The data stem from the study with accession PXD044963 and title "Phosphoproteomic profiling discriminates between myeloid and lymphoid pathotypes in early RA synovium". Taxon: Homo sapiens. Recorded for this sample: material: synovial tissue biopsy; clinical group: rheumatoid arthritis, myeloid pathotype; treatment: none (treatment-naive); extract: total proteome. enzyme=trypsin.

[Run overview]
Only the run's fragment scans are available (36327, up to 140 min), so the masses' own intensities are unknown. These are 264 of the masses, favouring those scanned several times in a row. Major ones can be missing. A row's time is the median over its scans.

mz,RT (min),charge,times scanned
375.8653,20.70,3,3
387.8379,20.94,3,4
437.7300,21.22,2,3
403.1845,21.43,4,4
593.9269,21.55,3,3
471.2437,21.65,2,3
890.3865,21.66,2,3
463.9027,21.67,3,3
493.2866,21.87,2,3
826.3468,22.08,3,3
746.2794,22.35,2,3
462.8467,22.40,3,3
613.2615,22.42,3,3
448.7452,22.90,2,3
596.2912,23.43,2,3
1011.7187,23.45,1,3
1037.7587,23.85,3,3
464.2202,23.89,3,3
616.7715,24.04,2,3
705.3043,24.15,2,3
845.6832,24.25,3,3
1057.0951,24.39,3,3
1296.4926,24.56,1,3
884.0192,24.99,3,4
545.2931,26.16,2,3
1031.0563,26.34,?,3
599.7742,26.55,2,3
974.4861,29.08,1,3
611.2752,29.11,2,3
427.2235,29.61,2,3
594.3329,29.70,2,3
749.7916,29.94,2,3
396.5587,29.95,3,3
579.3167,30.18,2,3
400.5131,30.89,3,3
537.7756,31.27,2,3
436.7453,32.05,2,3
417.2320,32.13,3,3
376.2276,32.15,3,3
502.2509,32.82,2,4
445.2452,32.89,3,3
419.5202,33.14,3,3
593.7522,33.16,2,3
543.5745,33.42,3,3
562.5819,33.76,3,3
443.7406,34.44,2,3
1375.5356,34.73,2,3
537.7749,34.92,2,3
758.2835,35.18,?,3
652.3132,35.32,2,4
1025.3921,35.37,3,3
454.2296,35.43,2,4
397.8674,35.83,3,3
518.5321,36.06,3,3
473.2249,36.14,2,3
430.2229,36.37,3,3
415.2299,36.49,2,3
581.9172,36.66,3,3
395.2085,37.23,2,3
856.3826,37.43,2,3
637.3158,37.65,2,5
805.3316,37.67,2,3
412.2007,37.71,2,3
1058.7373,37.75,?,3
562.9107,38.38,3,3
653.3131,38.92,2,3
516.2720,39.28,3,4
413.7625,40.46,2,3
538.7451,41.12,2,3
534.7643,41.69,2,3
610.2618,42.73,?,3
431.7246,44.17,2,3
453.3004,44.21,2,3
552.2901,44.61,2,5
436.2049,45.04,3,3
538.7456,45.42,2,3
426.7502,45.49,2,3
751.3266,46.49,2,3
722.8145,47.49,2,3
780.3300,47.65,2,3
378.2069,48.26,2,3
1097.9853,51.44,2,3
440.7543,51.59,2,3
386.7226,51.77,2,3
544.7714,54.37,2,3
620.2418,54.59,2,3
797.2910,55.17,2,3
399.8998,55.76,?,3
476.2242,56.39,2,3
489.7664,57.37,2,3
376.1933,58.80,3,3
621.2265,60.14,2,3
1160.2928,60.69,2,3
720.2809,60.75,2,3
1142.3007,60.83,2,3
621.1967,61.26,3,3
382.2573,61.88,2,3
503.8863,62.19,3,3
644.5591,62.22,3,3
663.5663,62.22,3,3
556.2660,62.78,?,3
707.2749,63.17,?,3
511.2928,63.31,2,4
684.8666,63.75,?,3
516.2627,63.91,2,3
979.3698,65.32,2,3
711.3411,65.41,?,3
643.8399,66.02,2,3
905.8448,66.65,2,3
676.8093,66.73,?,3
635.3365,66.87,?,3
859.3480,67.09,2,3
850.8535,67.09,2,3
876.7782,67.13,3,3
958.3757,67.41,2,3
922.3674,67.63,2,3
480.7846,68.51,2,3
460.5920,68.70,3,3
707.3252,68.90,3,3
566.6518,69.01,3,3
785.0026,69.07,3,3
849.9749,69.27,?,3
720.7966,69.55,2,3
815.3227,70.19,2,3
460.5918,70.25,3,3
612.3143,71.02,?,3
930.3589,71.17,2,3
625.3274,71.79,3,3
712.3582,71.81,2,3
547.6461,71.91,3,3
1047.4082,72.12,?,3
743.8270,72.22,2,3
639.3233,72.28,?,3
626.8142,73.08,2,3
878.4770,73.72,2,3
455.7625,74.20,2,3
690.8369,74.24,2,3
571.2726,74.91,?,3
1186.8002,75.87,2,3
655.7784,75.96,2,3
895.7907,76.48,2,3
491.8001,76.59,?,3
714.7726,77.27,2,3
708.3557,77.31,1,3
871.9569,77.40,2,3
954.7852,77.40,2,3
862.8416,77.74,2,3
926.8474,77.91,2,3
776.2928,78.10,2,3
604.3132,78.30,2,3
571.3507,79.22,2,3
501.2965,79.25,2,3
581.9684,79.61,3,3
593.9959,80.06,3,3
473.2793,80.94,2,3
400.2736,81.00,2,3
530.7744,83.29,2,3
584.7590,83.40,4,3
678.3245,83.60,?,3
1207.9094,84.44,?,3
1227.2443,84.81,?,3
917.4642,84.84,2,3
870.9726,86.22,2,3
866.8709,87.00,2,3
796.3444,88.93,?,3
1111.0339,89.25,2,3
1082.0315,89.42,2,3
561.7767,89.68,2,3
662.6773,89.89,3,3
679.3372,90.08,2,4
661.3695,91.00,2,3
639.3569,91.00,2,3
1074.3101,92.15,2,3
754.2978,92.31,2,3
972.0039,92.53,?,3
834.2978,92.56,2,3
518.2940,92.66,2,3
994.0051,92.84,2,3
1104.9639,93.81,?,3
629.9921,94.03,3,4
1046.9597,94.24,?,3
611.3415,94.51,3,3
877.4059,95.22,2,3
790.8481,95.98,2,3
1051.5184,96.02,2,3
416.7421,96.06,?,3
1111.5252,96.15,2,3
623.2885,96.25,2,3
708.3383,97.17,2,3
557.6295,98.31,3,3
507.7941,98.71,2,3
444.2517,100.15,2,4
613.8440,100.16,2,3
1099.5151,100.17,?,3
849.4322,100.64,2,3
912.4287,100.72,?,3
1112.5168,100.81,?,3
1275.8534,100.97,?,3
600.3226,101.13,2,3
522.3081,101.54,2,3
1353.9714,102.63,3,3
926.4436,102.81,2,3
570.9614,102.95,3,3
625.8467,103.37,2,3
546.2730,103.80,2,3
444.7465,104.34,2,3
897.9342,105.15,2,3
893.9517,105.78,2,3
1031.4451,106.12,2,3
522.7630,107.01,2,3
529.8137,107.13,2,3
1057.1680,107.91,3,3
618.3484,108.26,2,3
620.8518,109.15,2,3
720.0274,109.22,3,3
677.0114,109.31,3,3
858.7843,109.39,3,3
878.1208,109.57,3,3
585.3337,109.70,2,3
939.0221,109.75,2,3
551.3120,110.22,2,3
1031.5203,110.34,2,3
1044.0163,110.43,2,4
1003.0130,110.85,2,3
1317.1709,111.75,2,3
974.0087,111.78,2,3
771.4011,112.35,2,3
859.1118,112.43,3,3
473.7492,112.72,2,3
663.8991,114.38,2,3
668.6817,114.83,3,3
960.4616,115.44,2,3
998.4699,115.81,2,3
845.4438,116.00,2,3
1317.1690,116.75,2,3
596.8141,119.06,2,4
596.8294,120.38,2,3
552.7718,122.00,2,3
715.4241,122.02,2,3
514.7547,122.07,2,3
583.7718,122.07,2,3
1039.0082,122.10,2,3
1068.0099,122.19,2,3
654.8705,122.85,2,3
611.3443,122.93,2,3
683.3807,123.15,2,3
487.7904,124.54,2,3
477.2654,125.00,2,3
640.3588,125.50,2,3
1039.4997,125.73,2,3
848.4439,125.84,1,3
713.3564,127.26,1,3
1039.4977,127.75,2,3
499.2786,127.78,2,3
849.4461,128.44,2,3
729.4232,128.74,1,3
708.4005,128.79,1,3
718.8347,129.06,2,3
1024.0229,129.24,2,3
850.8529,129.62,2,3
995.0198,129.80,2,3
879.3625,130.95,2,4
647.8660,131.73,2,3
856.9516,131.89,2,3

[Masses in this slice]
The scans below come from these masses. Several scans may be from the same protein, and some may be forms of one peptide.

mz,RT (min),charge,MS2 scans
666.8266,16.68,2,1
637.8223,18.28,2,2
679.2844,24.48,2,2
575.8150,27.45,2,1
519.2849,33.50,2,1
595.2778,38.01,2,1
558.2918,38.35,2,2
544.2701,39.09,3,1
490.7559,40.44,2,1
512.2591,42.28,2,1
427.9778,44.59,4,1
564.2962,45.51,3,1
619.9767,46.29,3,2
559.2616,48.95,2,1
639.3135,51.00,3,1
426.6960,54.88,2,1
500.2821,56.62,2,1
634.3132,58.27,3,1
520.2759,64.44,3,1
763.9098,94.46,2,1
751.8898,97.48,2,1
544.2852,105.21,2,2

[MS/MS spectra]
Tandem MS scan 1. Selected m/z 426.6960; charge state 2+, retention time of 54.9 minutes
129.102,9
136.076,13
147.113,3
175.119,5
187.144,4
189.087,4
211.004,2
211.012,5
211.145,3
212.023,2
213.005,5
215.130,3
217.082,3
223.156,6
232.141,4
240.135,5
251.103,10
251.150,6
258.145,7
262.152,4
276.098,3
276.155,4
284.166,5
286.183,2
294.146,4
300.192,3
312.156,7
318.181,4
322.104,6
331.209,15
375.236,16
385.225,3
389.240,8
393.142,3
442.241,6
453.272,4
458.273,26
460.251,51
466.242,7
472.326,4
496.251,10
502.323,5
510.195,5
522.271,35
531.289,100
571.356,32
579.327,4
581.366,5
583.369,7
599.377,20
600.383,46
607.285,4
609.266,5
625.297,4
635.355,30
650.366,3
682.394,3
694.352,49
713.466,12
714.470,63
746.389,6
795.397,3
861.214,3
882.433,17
Ions assigned:
136.076  Imm-Y
175.119  y1
232.141  y2
322.104  b2
331.209  y3
393.142  b3
442.241  y4-H2O
460.251  y4
531.289  y5
694.352  y6
Top candidate: (+43.01)-DYAEVGR
ID confidence: very likely, 85%

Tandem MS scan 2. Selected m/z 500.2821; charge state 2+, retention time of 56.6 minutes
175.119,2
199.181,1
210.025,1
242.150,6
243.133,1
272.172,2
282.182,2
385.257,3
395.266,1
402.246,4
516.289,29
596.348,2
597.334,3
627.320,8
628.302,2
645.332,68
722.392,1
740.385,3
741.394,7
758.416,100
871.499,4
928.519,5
Ions assigned:
175.119  y1
242.150  b3
243.133  int. LE
402.246  y4
516.289  y5
627.320  y6-H2O
628.302  y6-NH3
645.332  y6
741.394  y7-NH3
758.416  y7
871.499  y8
928.519  y9
Top candidate: AGILENGAVR
ID confidence: near certain, 99%

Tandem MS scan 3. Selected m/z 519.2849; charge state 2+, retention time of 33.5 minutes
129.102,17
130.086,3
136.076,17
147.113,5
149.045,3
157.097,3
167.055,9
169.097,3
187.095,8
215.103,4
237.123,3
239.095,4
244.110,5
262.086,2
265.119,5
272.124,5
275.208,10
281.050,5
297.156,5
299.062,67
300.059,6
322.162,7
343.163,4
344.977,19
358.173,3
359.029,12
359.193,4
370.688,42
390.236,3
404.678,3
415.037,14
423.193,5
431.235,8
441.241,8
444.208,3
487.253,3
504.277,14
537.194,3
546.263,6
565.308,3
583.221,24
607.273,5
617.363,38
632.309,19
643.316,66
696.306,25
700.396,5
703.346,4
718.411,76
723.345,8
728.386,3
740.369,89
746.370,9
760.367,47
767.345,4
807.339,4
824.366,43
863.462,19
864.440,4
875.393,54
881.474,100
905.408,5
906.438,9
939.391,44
Ions assigned:
129.102  a2
130.086  y1-NH3
136.076  Imm-Y
147.113  y1
157.097  b2
275.208  y2
343.163  int. LND
358.173  int. NDK
390.236  y3
441.241  y7 2+
444.208  int. TLND
487.253  y4-NH3
504.277  y4
617.363  y5
700.396  y6-H2O
718.411  y6
863.462  y7-H2O
864.440  y7-NH3
881.474  y7
Top candidate: GVYTLNDKK
ID confidence: near certain, 99%

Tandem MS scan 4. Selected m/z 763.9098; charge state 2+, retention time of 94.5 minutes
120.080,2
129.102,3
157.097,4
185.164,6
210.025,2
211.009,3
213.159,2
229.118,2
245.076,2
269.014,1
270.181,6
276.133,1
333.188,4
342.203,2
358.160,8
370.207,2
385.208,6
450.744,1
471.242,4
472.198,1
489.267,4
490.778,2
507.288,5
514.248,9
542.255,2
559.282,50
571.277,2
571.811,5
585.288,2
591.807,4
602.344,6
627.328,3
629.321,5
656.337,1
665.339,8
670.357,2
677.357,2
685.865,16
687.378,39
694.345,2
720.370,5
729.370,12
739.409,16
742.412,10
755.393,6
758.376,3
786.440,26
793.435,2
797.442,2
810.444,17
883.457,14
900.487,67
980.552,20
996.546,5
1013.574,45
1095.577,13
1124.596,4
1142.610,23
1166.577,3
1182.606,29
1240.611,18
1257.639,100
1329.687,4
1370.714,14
Ions assigned:
129.102  a1
157.097  b1
229.118  int. ID
245.076  int. DE
270.181  b2
333.188  y3
358.160  int. IDE
385.208  b3
450.744  y8 2+
471.242  int. IDEL
472.198  int. DELN
507.288  y9 2+
514.248  b4
542.255  y5-NH3
559.282  y5
571.811  y10 2+
627.328  b5
629.321  y11 2+
670.357  y6-NH3
677.357  y12-NH3 2+
685.865  y12 2+
687.378  y6
755.393  precursor-NH3 2+
786.440  y7
883.457  y8-NH3
900.487  y8
996.546  y9-NH3
1013.574  y9
1124.596  y10-H2O
1142.610  y10
1240.611  y11-NH3
1257.639  y11
1370.714  y12
Top candidate: (+43.01)-IIDELNVKPEGTR
ID confidence: likely, 80%

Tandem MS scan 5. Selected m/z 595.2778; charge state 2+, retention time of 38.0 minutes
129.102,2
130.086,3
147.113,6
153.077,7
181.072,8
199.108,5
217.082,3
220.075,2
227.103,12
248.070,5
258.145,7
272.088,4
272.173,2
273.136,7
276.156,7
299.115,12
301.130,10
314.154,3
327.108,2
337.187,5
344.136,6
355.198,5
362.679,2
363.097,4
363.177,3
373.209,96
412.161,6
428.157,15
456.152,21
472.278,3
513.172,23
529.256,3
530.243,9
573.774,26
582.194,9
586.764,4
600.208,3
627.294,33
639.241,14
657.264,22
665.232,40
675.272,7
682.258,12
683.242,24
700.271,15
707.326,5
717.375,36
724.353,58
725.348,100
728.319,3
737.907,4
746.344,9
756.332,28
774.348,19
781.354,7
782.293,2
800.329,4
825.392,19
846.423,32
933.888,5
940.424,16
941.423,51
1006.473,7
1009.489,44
Ions assigned:
129.102  y1-H2O
130.086  y1-NH3
147.113  y1
153.077  a1
181.072  b1
258.145  y2-H2O
276.156  y2
344.136  b2
355.198  y3-H2O
373.209  y3
472.278  y4
586.764  precursor-NH3 2+
700.271  b6-H2O
717.375  y7
846.423  y8
1009.489  y9
Top candidate: (+43.01)-HYEGSTVPEK
ID confidence: very likely, 90%

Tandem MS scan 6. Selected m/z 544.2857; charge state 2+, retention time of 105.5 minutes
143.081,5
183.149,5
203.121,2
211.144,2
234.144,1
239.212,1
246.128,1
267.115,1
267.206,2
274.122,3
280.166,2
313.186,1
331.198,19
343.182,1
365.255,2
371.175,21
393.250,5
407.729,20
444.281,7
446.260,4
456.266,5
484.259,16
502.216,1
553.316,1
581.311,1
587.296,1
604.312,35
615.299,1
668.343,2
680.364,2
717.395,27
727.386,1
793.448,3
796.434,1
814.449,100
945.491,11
Ions assigned:
143.081  b1
183.149  int. PI-CO
211.144  int. PI
234.144  y2
246.128  a2
274.122  b2
313.186  y3-H2O
331.198  y3
343.182  a3
371.175  b3
407.729  y7 2+
444.281  y4
456.266  a4
484.259  b4
502.216  int. MPIC(+57.02)
581.311  int. PIC(+57.02)LP
604.312  y5
668.343  int. PIC(+57.02)LPS
717.395  y6
796.434  y7-H2O
814.449  y7
945.491  y8
Top candidate: (+43.01)-VMPIC(+57.02)LPSK
ID confidence: very likely, 90%

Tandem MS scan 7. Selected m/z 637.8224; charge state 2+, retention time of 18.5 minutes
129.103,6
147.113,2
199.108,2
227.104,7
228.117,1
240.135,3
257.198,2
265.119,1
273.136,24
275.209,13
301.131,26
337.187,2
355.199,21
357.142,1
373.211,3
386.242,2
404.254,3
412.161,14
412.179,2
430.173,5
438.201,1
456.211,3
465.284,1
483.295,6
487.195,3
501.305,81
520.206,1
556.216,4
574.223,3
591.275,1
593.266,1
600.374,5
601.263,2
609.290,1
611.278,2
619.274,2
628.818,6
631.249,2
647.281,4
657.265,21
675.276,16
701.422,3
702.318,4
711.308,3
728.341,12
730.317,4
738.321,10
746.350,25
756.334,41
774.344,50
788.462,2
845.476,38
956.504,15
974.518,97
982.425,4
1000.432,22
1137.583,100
Ions assigned:
129.103  y1-H2O
147.113  y1
199.108  int. PE-CO
227.104  int. PE
257.198  y2-H2O
273.136  a2
275.209  y2
301.131  b2
337.187  int. PEK-H2O
355.199  int. PEK
386.242  y3-H2O
404.254  y3
412.161  b3-H2O
430.173  b3
483.295  y4-H2O
487.195  b4
501.305  y4
556.216  b5-H2O
574.223  b5
600.374  y5
628.818  precursor-H2O 2+
647.281  a6
657.265  b6-H2O
675.276  b6
701.422  y6
746.350  a7
756.334  b7-H2O
774.344  b7
788.462  y7
845.476  y8
956.504  y9-H2O
974.518  y9
982.425  b9-H2O
1000.432  b9
1137.583  y10
Top candidate: HYEGSTVPEKK
ID confidence: near certain, 99%

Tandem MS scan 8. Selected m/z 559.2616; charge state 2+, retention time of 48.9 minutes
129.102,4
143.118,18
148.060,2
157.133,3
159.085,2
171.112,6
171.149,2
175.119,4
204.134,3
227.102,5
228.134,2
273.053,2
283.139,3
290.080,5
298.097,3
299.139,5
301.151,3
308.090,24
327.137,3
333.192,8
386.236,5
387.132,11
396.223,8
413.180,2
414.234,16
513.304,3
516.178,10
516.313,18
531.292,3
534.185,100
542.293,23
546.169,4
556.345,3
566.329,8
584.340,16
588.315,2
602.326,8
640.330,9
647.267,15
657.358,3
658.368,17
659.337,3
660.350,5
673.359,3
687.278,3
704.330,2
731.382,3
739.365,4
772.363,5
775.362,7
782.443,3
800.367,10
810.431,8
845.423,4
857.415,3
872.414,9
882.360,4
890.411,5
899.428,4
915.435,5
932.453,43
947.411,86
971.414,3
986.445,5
Ions assigned:
143.118  a2
148.060  y1
171.112  b2
227.102  int. PE
228.134  b3
290.080  y2-H2O
301.151  int. GDK
308.090  y2
387.132  int. PEC(+57.02)
414.234  int. GDKL
516.178  y4-H2O
534.185  y4
556.345  a6
566.329  b6-H2O
584.340  b6
647.267  y5
775.362  y6
782.443  a8
810.431  b8
947.411  y8
Top candidate: AVGDKLPEC(+57.02)E
ID confidence: near certain, 99%

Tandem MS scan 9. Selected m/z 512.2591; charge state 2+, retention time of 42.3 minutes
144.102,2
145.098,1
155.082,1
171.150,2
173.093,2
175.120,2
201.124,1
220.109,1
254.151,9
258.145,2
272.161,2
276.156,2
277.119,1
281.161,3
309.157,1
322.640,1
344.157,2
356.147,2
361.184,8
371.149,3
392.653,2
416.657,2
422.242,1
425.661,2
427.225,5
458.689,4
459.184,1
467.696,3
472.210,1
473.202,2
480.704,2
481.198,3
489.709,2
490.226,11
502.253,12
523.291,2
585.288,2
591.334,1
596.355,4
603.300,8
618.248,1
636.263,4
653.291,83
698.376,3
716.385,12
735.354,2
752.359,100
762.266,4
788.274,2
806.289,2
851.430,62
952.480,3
Ions assigned:
145.098  a2
155.082  b2-H2O
173.093  b2
175.120  y1
201.124  int. TV
254.151  b3-H2O
272.161  b3
344.157  y3-NH3
361.184  y3
473.202  y4-NH3
490.226  y4
636.263  y5-NH3
653.291  y5
752.359  y6
851.430  y7
952.480  y8
Top candidate: ATVVYQ(+0.98)GER
ID confidence: near certain, 99%

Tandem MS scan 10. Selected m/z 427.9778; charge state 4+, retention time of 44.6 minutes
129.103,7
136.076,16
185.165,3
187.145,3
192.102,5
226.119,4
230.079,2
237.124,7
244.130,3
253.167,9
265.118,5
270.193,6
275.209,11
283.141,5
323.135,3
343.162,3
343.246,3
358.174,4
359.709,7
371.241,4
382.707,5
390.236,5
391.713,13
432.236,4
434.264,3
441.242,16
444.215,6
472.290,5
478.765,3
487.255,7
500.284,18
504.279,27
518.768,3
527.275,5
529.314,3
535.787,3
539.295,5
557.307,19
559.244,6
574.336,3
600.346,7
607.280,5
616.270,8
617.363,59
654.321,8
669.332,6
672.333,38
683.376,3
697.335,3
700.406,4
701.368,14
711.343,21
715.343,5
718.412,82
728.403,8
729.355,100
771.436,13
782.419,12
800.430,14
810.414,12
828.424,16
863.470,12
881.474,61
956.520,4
Compared with scan 3, this peptide measures about 671.33 Da heavier. Recurring here: scan 3's y2, y3, y4, y5, y6, y7 and y7 2+. Moved by the same mass: scan 3's b2 to 828.424 (b8 here).
Ions assigned:
129.103  y1-H2O
136.076  Imm-Y
230.079  int. ND
237.124  int. YT-CO
244.130  y4-NH3 2+
253.167  b2-NH3
265.118  int. YT
270.193  b2
275.209  y2
343.162  int. LND
343.246  a3
358.174  int. NDK
359.709  y6 2+
371.241  b3
390.236  y3
432.236  y7-H2O 2+
441.242  y7 2+
472.290  a4
487.255  y4-NH3
500.284  b4
504.279  y4
529.314  a5
539.295  b5-H2O
557.307  b5
617.363  y5
654.321  b6-H2O
672.333  b6
700.406  y6-H2O
711.343  b7-H2O
718.412  y6
729.355  b7
800.430  a8
810.414  b8-H2O
828.424  b8
863.470  y7-H2O
881.474  y7
Top candidate: LRTEGDGVYTLNDKK
ID confidence: near certain, 99%

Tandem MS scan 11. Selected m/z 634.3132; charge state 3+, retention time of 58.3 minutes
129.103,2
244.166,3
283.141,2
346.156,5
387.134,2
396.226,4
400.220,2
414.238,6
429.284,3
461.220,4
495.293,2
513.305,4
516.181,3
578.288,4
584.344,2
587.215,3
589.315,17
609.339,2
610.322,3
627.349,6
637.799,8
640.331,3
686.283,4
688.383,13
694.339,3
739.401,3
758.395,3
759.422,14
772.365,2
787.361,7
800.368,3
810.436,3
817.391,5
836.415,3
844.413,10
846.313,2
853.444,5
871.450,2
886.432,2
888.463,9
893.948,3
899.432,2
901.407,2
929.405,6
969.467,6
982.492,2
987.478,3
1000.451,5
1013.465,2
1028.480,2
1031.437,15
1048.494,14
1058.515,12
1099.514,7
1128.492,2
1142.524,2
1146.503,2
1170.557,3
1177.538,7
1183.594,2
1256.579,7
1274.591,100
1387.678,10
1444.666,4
Ions assigned:
129.103  y1-H2O
244.166  y2
346.156  int. C(+57.02)GK
387.134  int. PEC(+57.02)
400.220  int. VGDK
414.238  int. GDKL
429.284  y4
516.181  int. PEC(+57.02)E
587.215  int. PEC(+57.02)EA
589.315  y5
609.339  b6-H2O
610.322  b6-NH3
627.349  b6
637.799  y11 2+
686.283  int. PEC(+57.02)EAV
688.383  y6
694.339  y12 2+
758.395  y13 2+
759.422  y7
836.415  b8-NH3
844.413  y15 2+
853.444  b8
888.463  y8
893.948  y16 2+
1048.494  y9
1142.524  b10
1177.538  y10
1256.579  y11-H2O
1274.591  y11
1387.678  y12
Top candidate: (+43.01)-AVGDKLPEC(+57.02)EAVC(+57.02)GKPK
ID confidence: very likely, 90%

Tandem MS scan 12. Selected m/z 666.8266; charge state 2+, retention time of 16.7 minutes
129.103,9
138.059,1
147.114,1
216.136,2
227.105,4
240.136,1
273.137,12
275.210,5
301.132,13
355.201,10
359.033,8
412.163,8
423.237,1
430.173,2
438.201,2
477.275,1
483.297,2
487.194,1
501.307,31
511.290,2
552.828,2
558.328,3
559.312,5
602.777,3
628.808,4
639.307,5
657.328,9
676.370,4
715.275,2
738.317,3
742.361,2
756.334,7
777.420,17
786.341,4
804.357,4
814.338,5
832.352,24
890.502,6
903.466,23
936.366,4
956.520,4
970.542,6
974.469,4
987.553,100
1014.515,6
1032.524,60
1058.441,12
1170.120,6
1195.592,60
Ions assigned: no assignments
Top candidate: no peptide assigned

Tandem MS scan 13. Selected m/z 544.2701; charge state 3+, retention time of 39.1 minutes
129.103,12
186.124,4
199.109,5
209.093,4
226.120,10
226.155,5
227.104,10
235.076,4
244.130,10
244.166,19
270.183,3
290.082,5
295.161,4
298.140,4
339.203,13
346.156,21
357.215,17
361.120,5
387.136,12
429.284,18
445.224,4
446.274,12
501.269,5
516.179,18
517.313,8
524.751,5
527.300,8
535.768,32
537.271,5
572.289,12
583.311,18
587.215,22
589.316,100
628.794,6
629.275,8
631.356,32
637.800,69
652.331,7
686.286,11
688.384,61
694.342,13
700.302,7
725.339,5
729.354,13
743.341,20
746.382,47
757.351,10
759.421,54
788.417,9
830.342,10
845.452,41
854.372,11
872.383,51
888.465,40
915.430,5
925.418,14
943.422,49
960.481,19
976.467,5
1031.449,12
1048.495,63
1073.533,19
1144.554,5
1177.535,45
Against scan 11, this peptide measures about 270.13 Da lighter. Shared peaks include that scan's y5, y6, y7, y8, y9, y10, y11 2+ and y12 2+. Shifted by that mass: that scan's b6 to 357.215 (b3 here), b8 to 583.311 (b5 here), b10 to 872.383 (b7 here).
Ions assigned:
129.103  y1-H2O
186.124  int. GK
226.120  b2-H2O
226.155  y2-H2O
227.104  b2-NH3
244.130  b2
244.166  y2
290.082  int. EC(+57.02)
295.161  y5 2+
339.203  b3-H2O
346.156  int. C(+57.02)GK
357.215  b3
361.120  int. C(+57.02)EA
387.136  int. PEC(+57.02)
429.284  y4
445.224  int. VC(+57.02)GK
516.179  int. PEC(+57.02)E
524.751  y9 2+
572.289  y5-NH3
583.311  b5
587.215  int. PEC(+57.02)EA
589.316  y5
628.794  y11-H2O 2+
637.800  y11 2+
686.286  int. PEC(+57.02)EAV
688.384  y6
694.342  y12 2+
725.339  b6-H2O
743.341  b6
759.421  y7
854.372  b7-H2O
872.383  b7
888.465  y8
915.430  a8
925.418  b8-H2O
943.422  b8
1048.495  y9
1177.535  y10
Top candidate: DKLPEC(+57.02)EAVC(+57.02)GKPK
ID confidence: near certain, 99%

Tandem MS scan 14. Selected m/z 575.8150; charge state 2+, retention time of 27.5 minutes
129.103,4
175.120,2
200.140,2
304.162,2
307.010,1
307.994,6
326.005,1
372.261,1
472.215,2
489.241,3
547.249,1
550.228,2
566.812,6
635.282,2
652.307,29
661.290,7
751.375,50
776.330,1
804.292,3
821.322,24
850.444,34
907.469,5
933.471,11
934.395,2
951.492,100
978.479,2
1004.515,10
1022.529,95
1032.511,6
Ions assigned:
175.120  y1
200.140  b2
304.162  y2
472.215  y4-NH3
489.241  y4
566.812  precursor-H2O 2+
635.282  y5-NH3
652.307  y5
751.375  y6
850.444  y7
951.492  y8
1004.515  y9-H2O
1022.529  y9
Top candidate: KATVVYQGER
ID confidence: near certain, 99%

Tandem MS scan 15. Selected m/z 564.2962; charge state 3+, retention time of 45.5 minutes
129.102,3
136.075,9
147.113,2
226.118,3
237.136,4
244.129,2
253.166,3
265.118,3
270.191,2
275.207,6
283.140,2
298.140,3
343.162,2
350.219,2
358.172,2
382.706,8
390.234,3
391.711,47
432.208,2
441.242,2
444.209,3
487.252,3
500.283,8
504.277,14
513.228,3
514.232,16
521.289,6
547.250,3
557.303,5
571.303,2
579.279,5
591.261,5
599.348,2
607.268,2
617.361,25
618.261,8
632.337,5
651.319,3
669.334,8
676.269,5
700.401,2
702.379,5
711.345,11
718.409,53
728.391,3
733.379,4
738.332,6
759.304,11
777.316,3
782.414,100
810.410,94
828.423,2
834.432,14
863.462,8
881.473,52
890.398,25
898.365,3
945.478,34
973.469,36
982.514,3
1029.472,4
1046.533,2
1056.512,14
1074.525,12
Compared with scan 10, this peptide measures about 18.02 Da lighter. Recurring here: that scan's b5, y2, y3, y4, y5, y6, y7 and y7 2+. Shifted by that mass: that scan's b7 to 711.345, b8 to 810.410.
Ions assigned:
129.102  y1-H2O
136.075  Imm-Y
147.113  y1
244.129  y4-NH3 2+
253.166  b2-NH3
265.118  int. YT
270.191  b2
275.207  y2
343.162  int. LND
358.172  int. NDK
390.234  y3
441.242  y7 2+
444.209  int. TLND
487.252  y4-NH3
500.283  b4
504.277  y4
557.303  b5
599.348  y5-H2O
617.361  y5
700.401  y6-H2O
711.345  b7
718.409  y6
782.414  a8
810.410  b8
863.462  y7-H2O
881.473  y7
945.478  a9
973.469  b9
1046.533  a10
1056.512  b10-H2O
1074.525  b10
Top candidate: LRTEGD(-18.01)GVYTLNDKK
ID confidence: very likely, 85%

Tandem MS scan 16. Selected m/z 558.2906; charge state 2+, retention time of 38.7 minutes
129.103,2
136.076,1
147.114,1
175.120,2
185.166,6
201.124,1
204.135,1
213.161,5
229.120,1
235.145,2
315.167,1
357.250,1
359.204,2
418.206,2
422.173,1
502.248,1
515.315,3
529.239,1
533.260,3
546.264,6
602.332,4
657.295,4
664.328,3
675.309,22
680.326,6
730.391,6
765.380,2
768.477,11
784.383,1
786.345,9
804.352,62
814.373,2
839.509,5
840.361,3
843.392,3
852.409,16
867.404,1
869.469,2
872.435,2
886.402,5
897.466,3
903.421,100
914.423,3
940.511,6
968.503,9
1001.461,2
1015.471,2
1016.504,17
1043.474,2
Ions assigned:
175.120  y1
185.166  a2
201.124  int. VE-CO
213.161  b2
229.120  int. VE
418.206  y3
529.239  y4-NH3
546.264  y4
657.295  y5-H2O
675.309  y5
786.345  y6-H2O
804.352  y6
886.402  y7-NH3
903.421  y7
1016.504  y8
Top candidate: VLVEQ(+0.98)QQDR
ID confidence: near certain, 99%

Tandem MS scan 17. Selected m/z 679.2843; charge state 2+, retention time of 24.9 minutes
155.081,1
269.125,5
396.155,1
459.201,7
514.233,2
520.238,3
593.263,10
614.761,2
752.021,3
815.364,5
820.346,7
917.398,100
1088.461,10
Ions assigned:
155.081  int. PG
269.125  int. PGN
459.201  y8 2+
520.238  y4
593.263  y11 2+
820.346  y7
917.398  y8
1088.461  y10
Top candidate: GDPGNPGQDSQ(+0.98)ER
ID confidence: very likely, 85%

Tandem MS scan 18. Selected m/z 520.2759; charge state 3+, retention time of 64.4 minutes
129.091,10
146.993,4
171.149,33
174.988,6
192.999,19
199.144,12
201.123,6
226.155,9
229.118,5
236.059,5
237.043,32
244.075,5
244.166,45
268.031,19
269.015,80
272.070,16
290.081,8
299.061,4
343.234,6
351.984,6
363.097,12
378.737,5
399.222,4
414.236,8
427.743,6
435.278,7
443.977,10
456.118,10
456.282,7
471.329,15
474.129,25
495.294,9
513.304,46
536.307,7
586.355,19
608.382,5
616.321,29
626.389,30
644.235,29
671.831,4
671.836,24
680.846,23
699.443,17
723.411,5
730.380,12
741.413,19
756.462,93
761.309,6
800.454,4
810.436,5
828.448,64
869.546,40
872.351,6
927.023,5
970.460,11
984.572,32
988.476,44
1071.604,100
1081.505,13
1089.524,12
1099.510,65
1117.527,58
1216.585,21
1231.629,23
Ions assigned:
171.149  a2
199.144  b2
201.123  int. VQ(+0.98)-CO
226.155  y2-H2O
229.118  int. VQ(+0.98)
244.166  y2
290.081  int. Q(+0.98)C(+57.02)
343.234  y3
363.097  int. C(+57.02)SD
378.737  y7 2+
399.222  int. DLGL
414.236  int. GLDK
435.278  y8 2+
456.282  int. LDKV
471.329  y4
536.307  y10 2+
586.355  y5
616.321  y11 2+
671.836  y12-H2O 2+
680.846  y12 2+
699.443  y6
730.380  y13 2+
756.462  y7
869.546  y8
984.572  y9
1071.604  y10
1216.585  b11
1231.629  y11
Top candidate: VVQ(+0.98)C(+57.02)SDLGLDKVPK
ID confidence: near certain, 99%

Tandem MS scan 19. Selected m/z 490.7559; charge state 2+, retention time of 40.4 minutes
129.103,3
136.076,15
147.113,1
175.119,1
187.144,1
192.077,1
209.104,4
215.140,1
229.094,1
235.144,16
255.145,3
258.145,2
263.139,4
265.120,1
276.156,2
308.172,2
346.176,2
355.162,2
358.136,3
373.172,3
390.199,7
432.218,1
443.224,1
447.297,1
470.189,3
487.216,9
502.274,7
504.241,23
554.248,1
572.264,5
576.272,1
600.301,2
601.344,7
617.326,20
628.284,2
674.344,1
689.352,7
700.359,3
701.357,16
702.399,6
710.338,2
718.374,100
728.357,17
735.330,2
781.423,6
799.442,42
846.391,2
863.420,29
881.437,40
Ions assigned:
129.103  y1-H2O
136.076  Imm-Y
147.113  y1
187.144  int. TL-CO
215.140  int. TL
229.094  int. NN
235.144  a2
258.145  y2-H2O
263.139  b2
265.120  int. YT
276.156  y2
346.176  b3-H2O
358.136  int. NNE
373.172  y3-NH3
390.199  y3
432.218  y7-H2O 2+
443.224  int. TLNN
487.216  y4-NH3
504.241  y4
600.301  y5-NH3
617.326  y5
700.359  y6-H2O
718.374  y6
863.420  y7-H2O
881.437  y7
Top candidate: VYTLNNEK
ID confidence: near certain, 99%

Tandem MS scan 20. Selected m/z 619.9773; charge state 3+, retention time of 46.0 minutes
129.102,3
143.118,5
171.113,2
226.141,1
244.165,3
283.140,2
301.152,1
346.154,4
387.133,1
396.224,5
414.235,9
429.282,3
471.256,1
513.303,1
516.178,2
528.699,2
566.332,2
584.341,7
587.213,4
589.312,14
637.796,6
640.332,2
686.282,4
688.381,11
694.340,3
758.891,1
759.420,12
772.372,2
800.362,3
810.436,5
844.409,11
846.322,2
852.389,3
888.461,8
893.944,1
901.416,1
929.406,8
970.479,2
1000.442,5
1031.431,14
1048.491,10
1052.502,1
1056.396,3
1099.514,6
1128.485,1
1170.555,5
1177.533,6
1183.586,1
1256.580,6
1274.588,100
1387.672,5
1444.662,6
Compared with scan 11, this peptide measures about 43.01 Da lighter. Shared peaks include scan 11's y9, y10, y11, y11 2+, y12, y12 2+, y15 2+ and y16 2+. Shifted by that mass: scan 11's b6 to 584.341, b8 to 810.436, b10 to 1099.514.
Ions assigned:
129.102  y1-H2O
143.118  a2
171.113  b2
244.165  y2
301.152  int. GDK
346.154  int. C(+57.02)GK
387.133  int. PEC(+57.02)
414.235  int. GDKL
429.282  y4
471.256  b5
516.178  int. PEC(+57.02)E
566.332  b6-H2O
584.341  b6
587.213  int. PEC(+57.02)EA
589.312  y5
637.796  y11 2+
686.282  int. PEC(+57.02)EAV
688.381  y6
694.340  y12 2+
759.420  y7
810.436  b8
844.409  y15 2+
888.461  y8
893.944  y16 2+
1048.491  y9
1099.514  b10
1170.555  b11
1177.533  y10
1256.580  y11-H2O
1274.588  y11
1387.672  y12
Top candidate: AVGDKLPEC(+57.02)EAVC(+57.02)GKPK
ID confidence: near certain, 99%

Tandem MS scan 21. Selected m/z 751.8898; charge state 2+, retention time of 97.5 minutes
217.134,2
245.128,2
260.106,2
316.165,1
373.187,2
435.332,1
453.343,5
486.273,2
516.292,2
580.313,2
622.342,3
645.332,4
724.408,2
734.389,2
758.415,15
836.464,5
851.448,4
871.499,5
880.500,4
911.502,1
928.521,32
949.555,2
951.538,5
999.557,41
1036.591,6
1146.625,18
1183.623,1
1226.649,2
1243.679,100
Compared with scan 2, the neutral mass is about 503.22 Da heavier. Shared peaks include that scan's y5, y6, y7, y8 and y9.
Ions assigned:
217.134  int. PF-CO
245.128  int. PF
260.106  b2
316.165  int. PFA
373.187  int. PFAG
486.273  int. PFAGI
516.292  y5
622.342  y12 2+
645.332  y6
758.415  y7
871.499  y8
911.502  y9-NH3
928.521  y9
999.557  y10
1146.625  y11
1226.649  y12-NH3
1243.679  y12
Top candidate: VC(+57.02)PFAGILENGAVR
ID confidence: near certain, 99%

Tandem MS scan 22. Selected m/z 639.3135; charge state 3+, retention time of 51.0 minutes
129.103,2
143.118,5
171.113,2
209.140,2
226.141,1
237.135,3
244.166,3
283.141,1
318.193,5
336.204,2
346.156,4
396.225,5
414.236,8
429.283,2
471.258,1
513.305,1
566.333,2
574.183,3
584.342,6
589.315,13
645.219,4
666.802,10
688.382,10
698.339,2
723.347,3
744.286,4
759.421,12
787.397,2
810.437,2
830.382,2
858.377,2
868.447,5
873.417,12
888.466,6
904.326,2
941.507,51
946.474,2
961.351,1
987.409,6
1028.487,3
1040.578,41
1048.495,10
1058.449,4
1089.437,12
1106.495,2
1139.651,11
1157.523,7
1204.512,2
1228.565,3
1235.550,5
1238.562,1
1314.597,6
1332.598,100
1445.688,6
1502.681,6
Ions assigned: no assignments
Top candidate: unknown

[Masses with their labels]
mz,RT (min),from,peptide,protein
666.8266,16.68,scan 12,unassigned,-
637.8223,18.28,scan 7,HYEGSTVPEKK,HP
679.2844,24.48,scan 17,GDPGNPGQDSQ(+0.98)ER,COL6A3
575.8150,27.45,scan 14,KATVVYQGER,APOH
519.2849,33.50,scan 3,GVYTLNDKK,HP (or a close relative)
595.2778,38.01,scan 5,(+43.01)-HYEGSTVPEK,HP
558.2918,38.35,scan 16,VLVEQ(+0.98)QQDR,DDI2
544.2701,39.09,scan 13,DKLPEC(+57.02)EAVC(+57.02)GKPK,HP (or a close relative)
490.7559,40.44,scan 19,VYTLNNEK,HP
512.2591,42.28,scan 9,ATVVYQ(+0.98)GER,APOH
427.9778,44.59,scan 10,LRTEGDGVYTLNDKK,HP (or a close relative)
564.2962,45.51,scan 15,LRTEGD(-18.01)GVYTLNDKK,HP (or a close relative)
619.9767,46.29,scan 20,AVGDKLPEC(+57.02)EAVC(+57.02)GKPK,HP (or a close relative)
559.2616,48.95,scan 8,AVGDKLPEC(+57.02)E,HP (or a close relative)
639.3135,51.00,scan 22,unassigned,-
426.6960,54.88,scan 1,(+43.01)-DYAEVGR,HP
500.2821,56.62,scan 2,AGILENGAVR,APOH
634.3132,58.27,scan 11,(+43.01)-AVGDKLPEC(+57.02)EAVC(+57.02)GKPK,HP (or a close relative)
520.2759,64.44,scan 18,VVQ(+0.98)C(+57.02)SDLGLDKVPK,DCN
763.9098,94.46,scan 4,(+43.01)-IIDELNVKPEGTR (uncertain),"COL6A3, if the peptide is right"
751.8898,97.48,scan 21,VC(+57.02)PFAGILENGAVR,APOH
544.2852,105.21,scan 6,(+43.01)-VMPIC(+57.02)LPSK,HP (or a close relative)

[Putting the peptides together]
- Scans 1, 3, 5, 6, 7, 8, 10, 11, 13, 15, 19 and 20: 10 peptides of Haptoglobin (HP, P00738). These scans cover residues 58-72, 78-87, 124-131, 137-153, 262-277 and 312-322 of its 406 residues. 6 of the peptides could also come from a close relative.
- Scans 2, 9, 14 and 21: 4 peptides of Beta-2-glycoprotein 1 (APOH, P02749). These scans cover residues 83-96 and 270-279 of its 345 residues.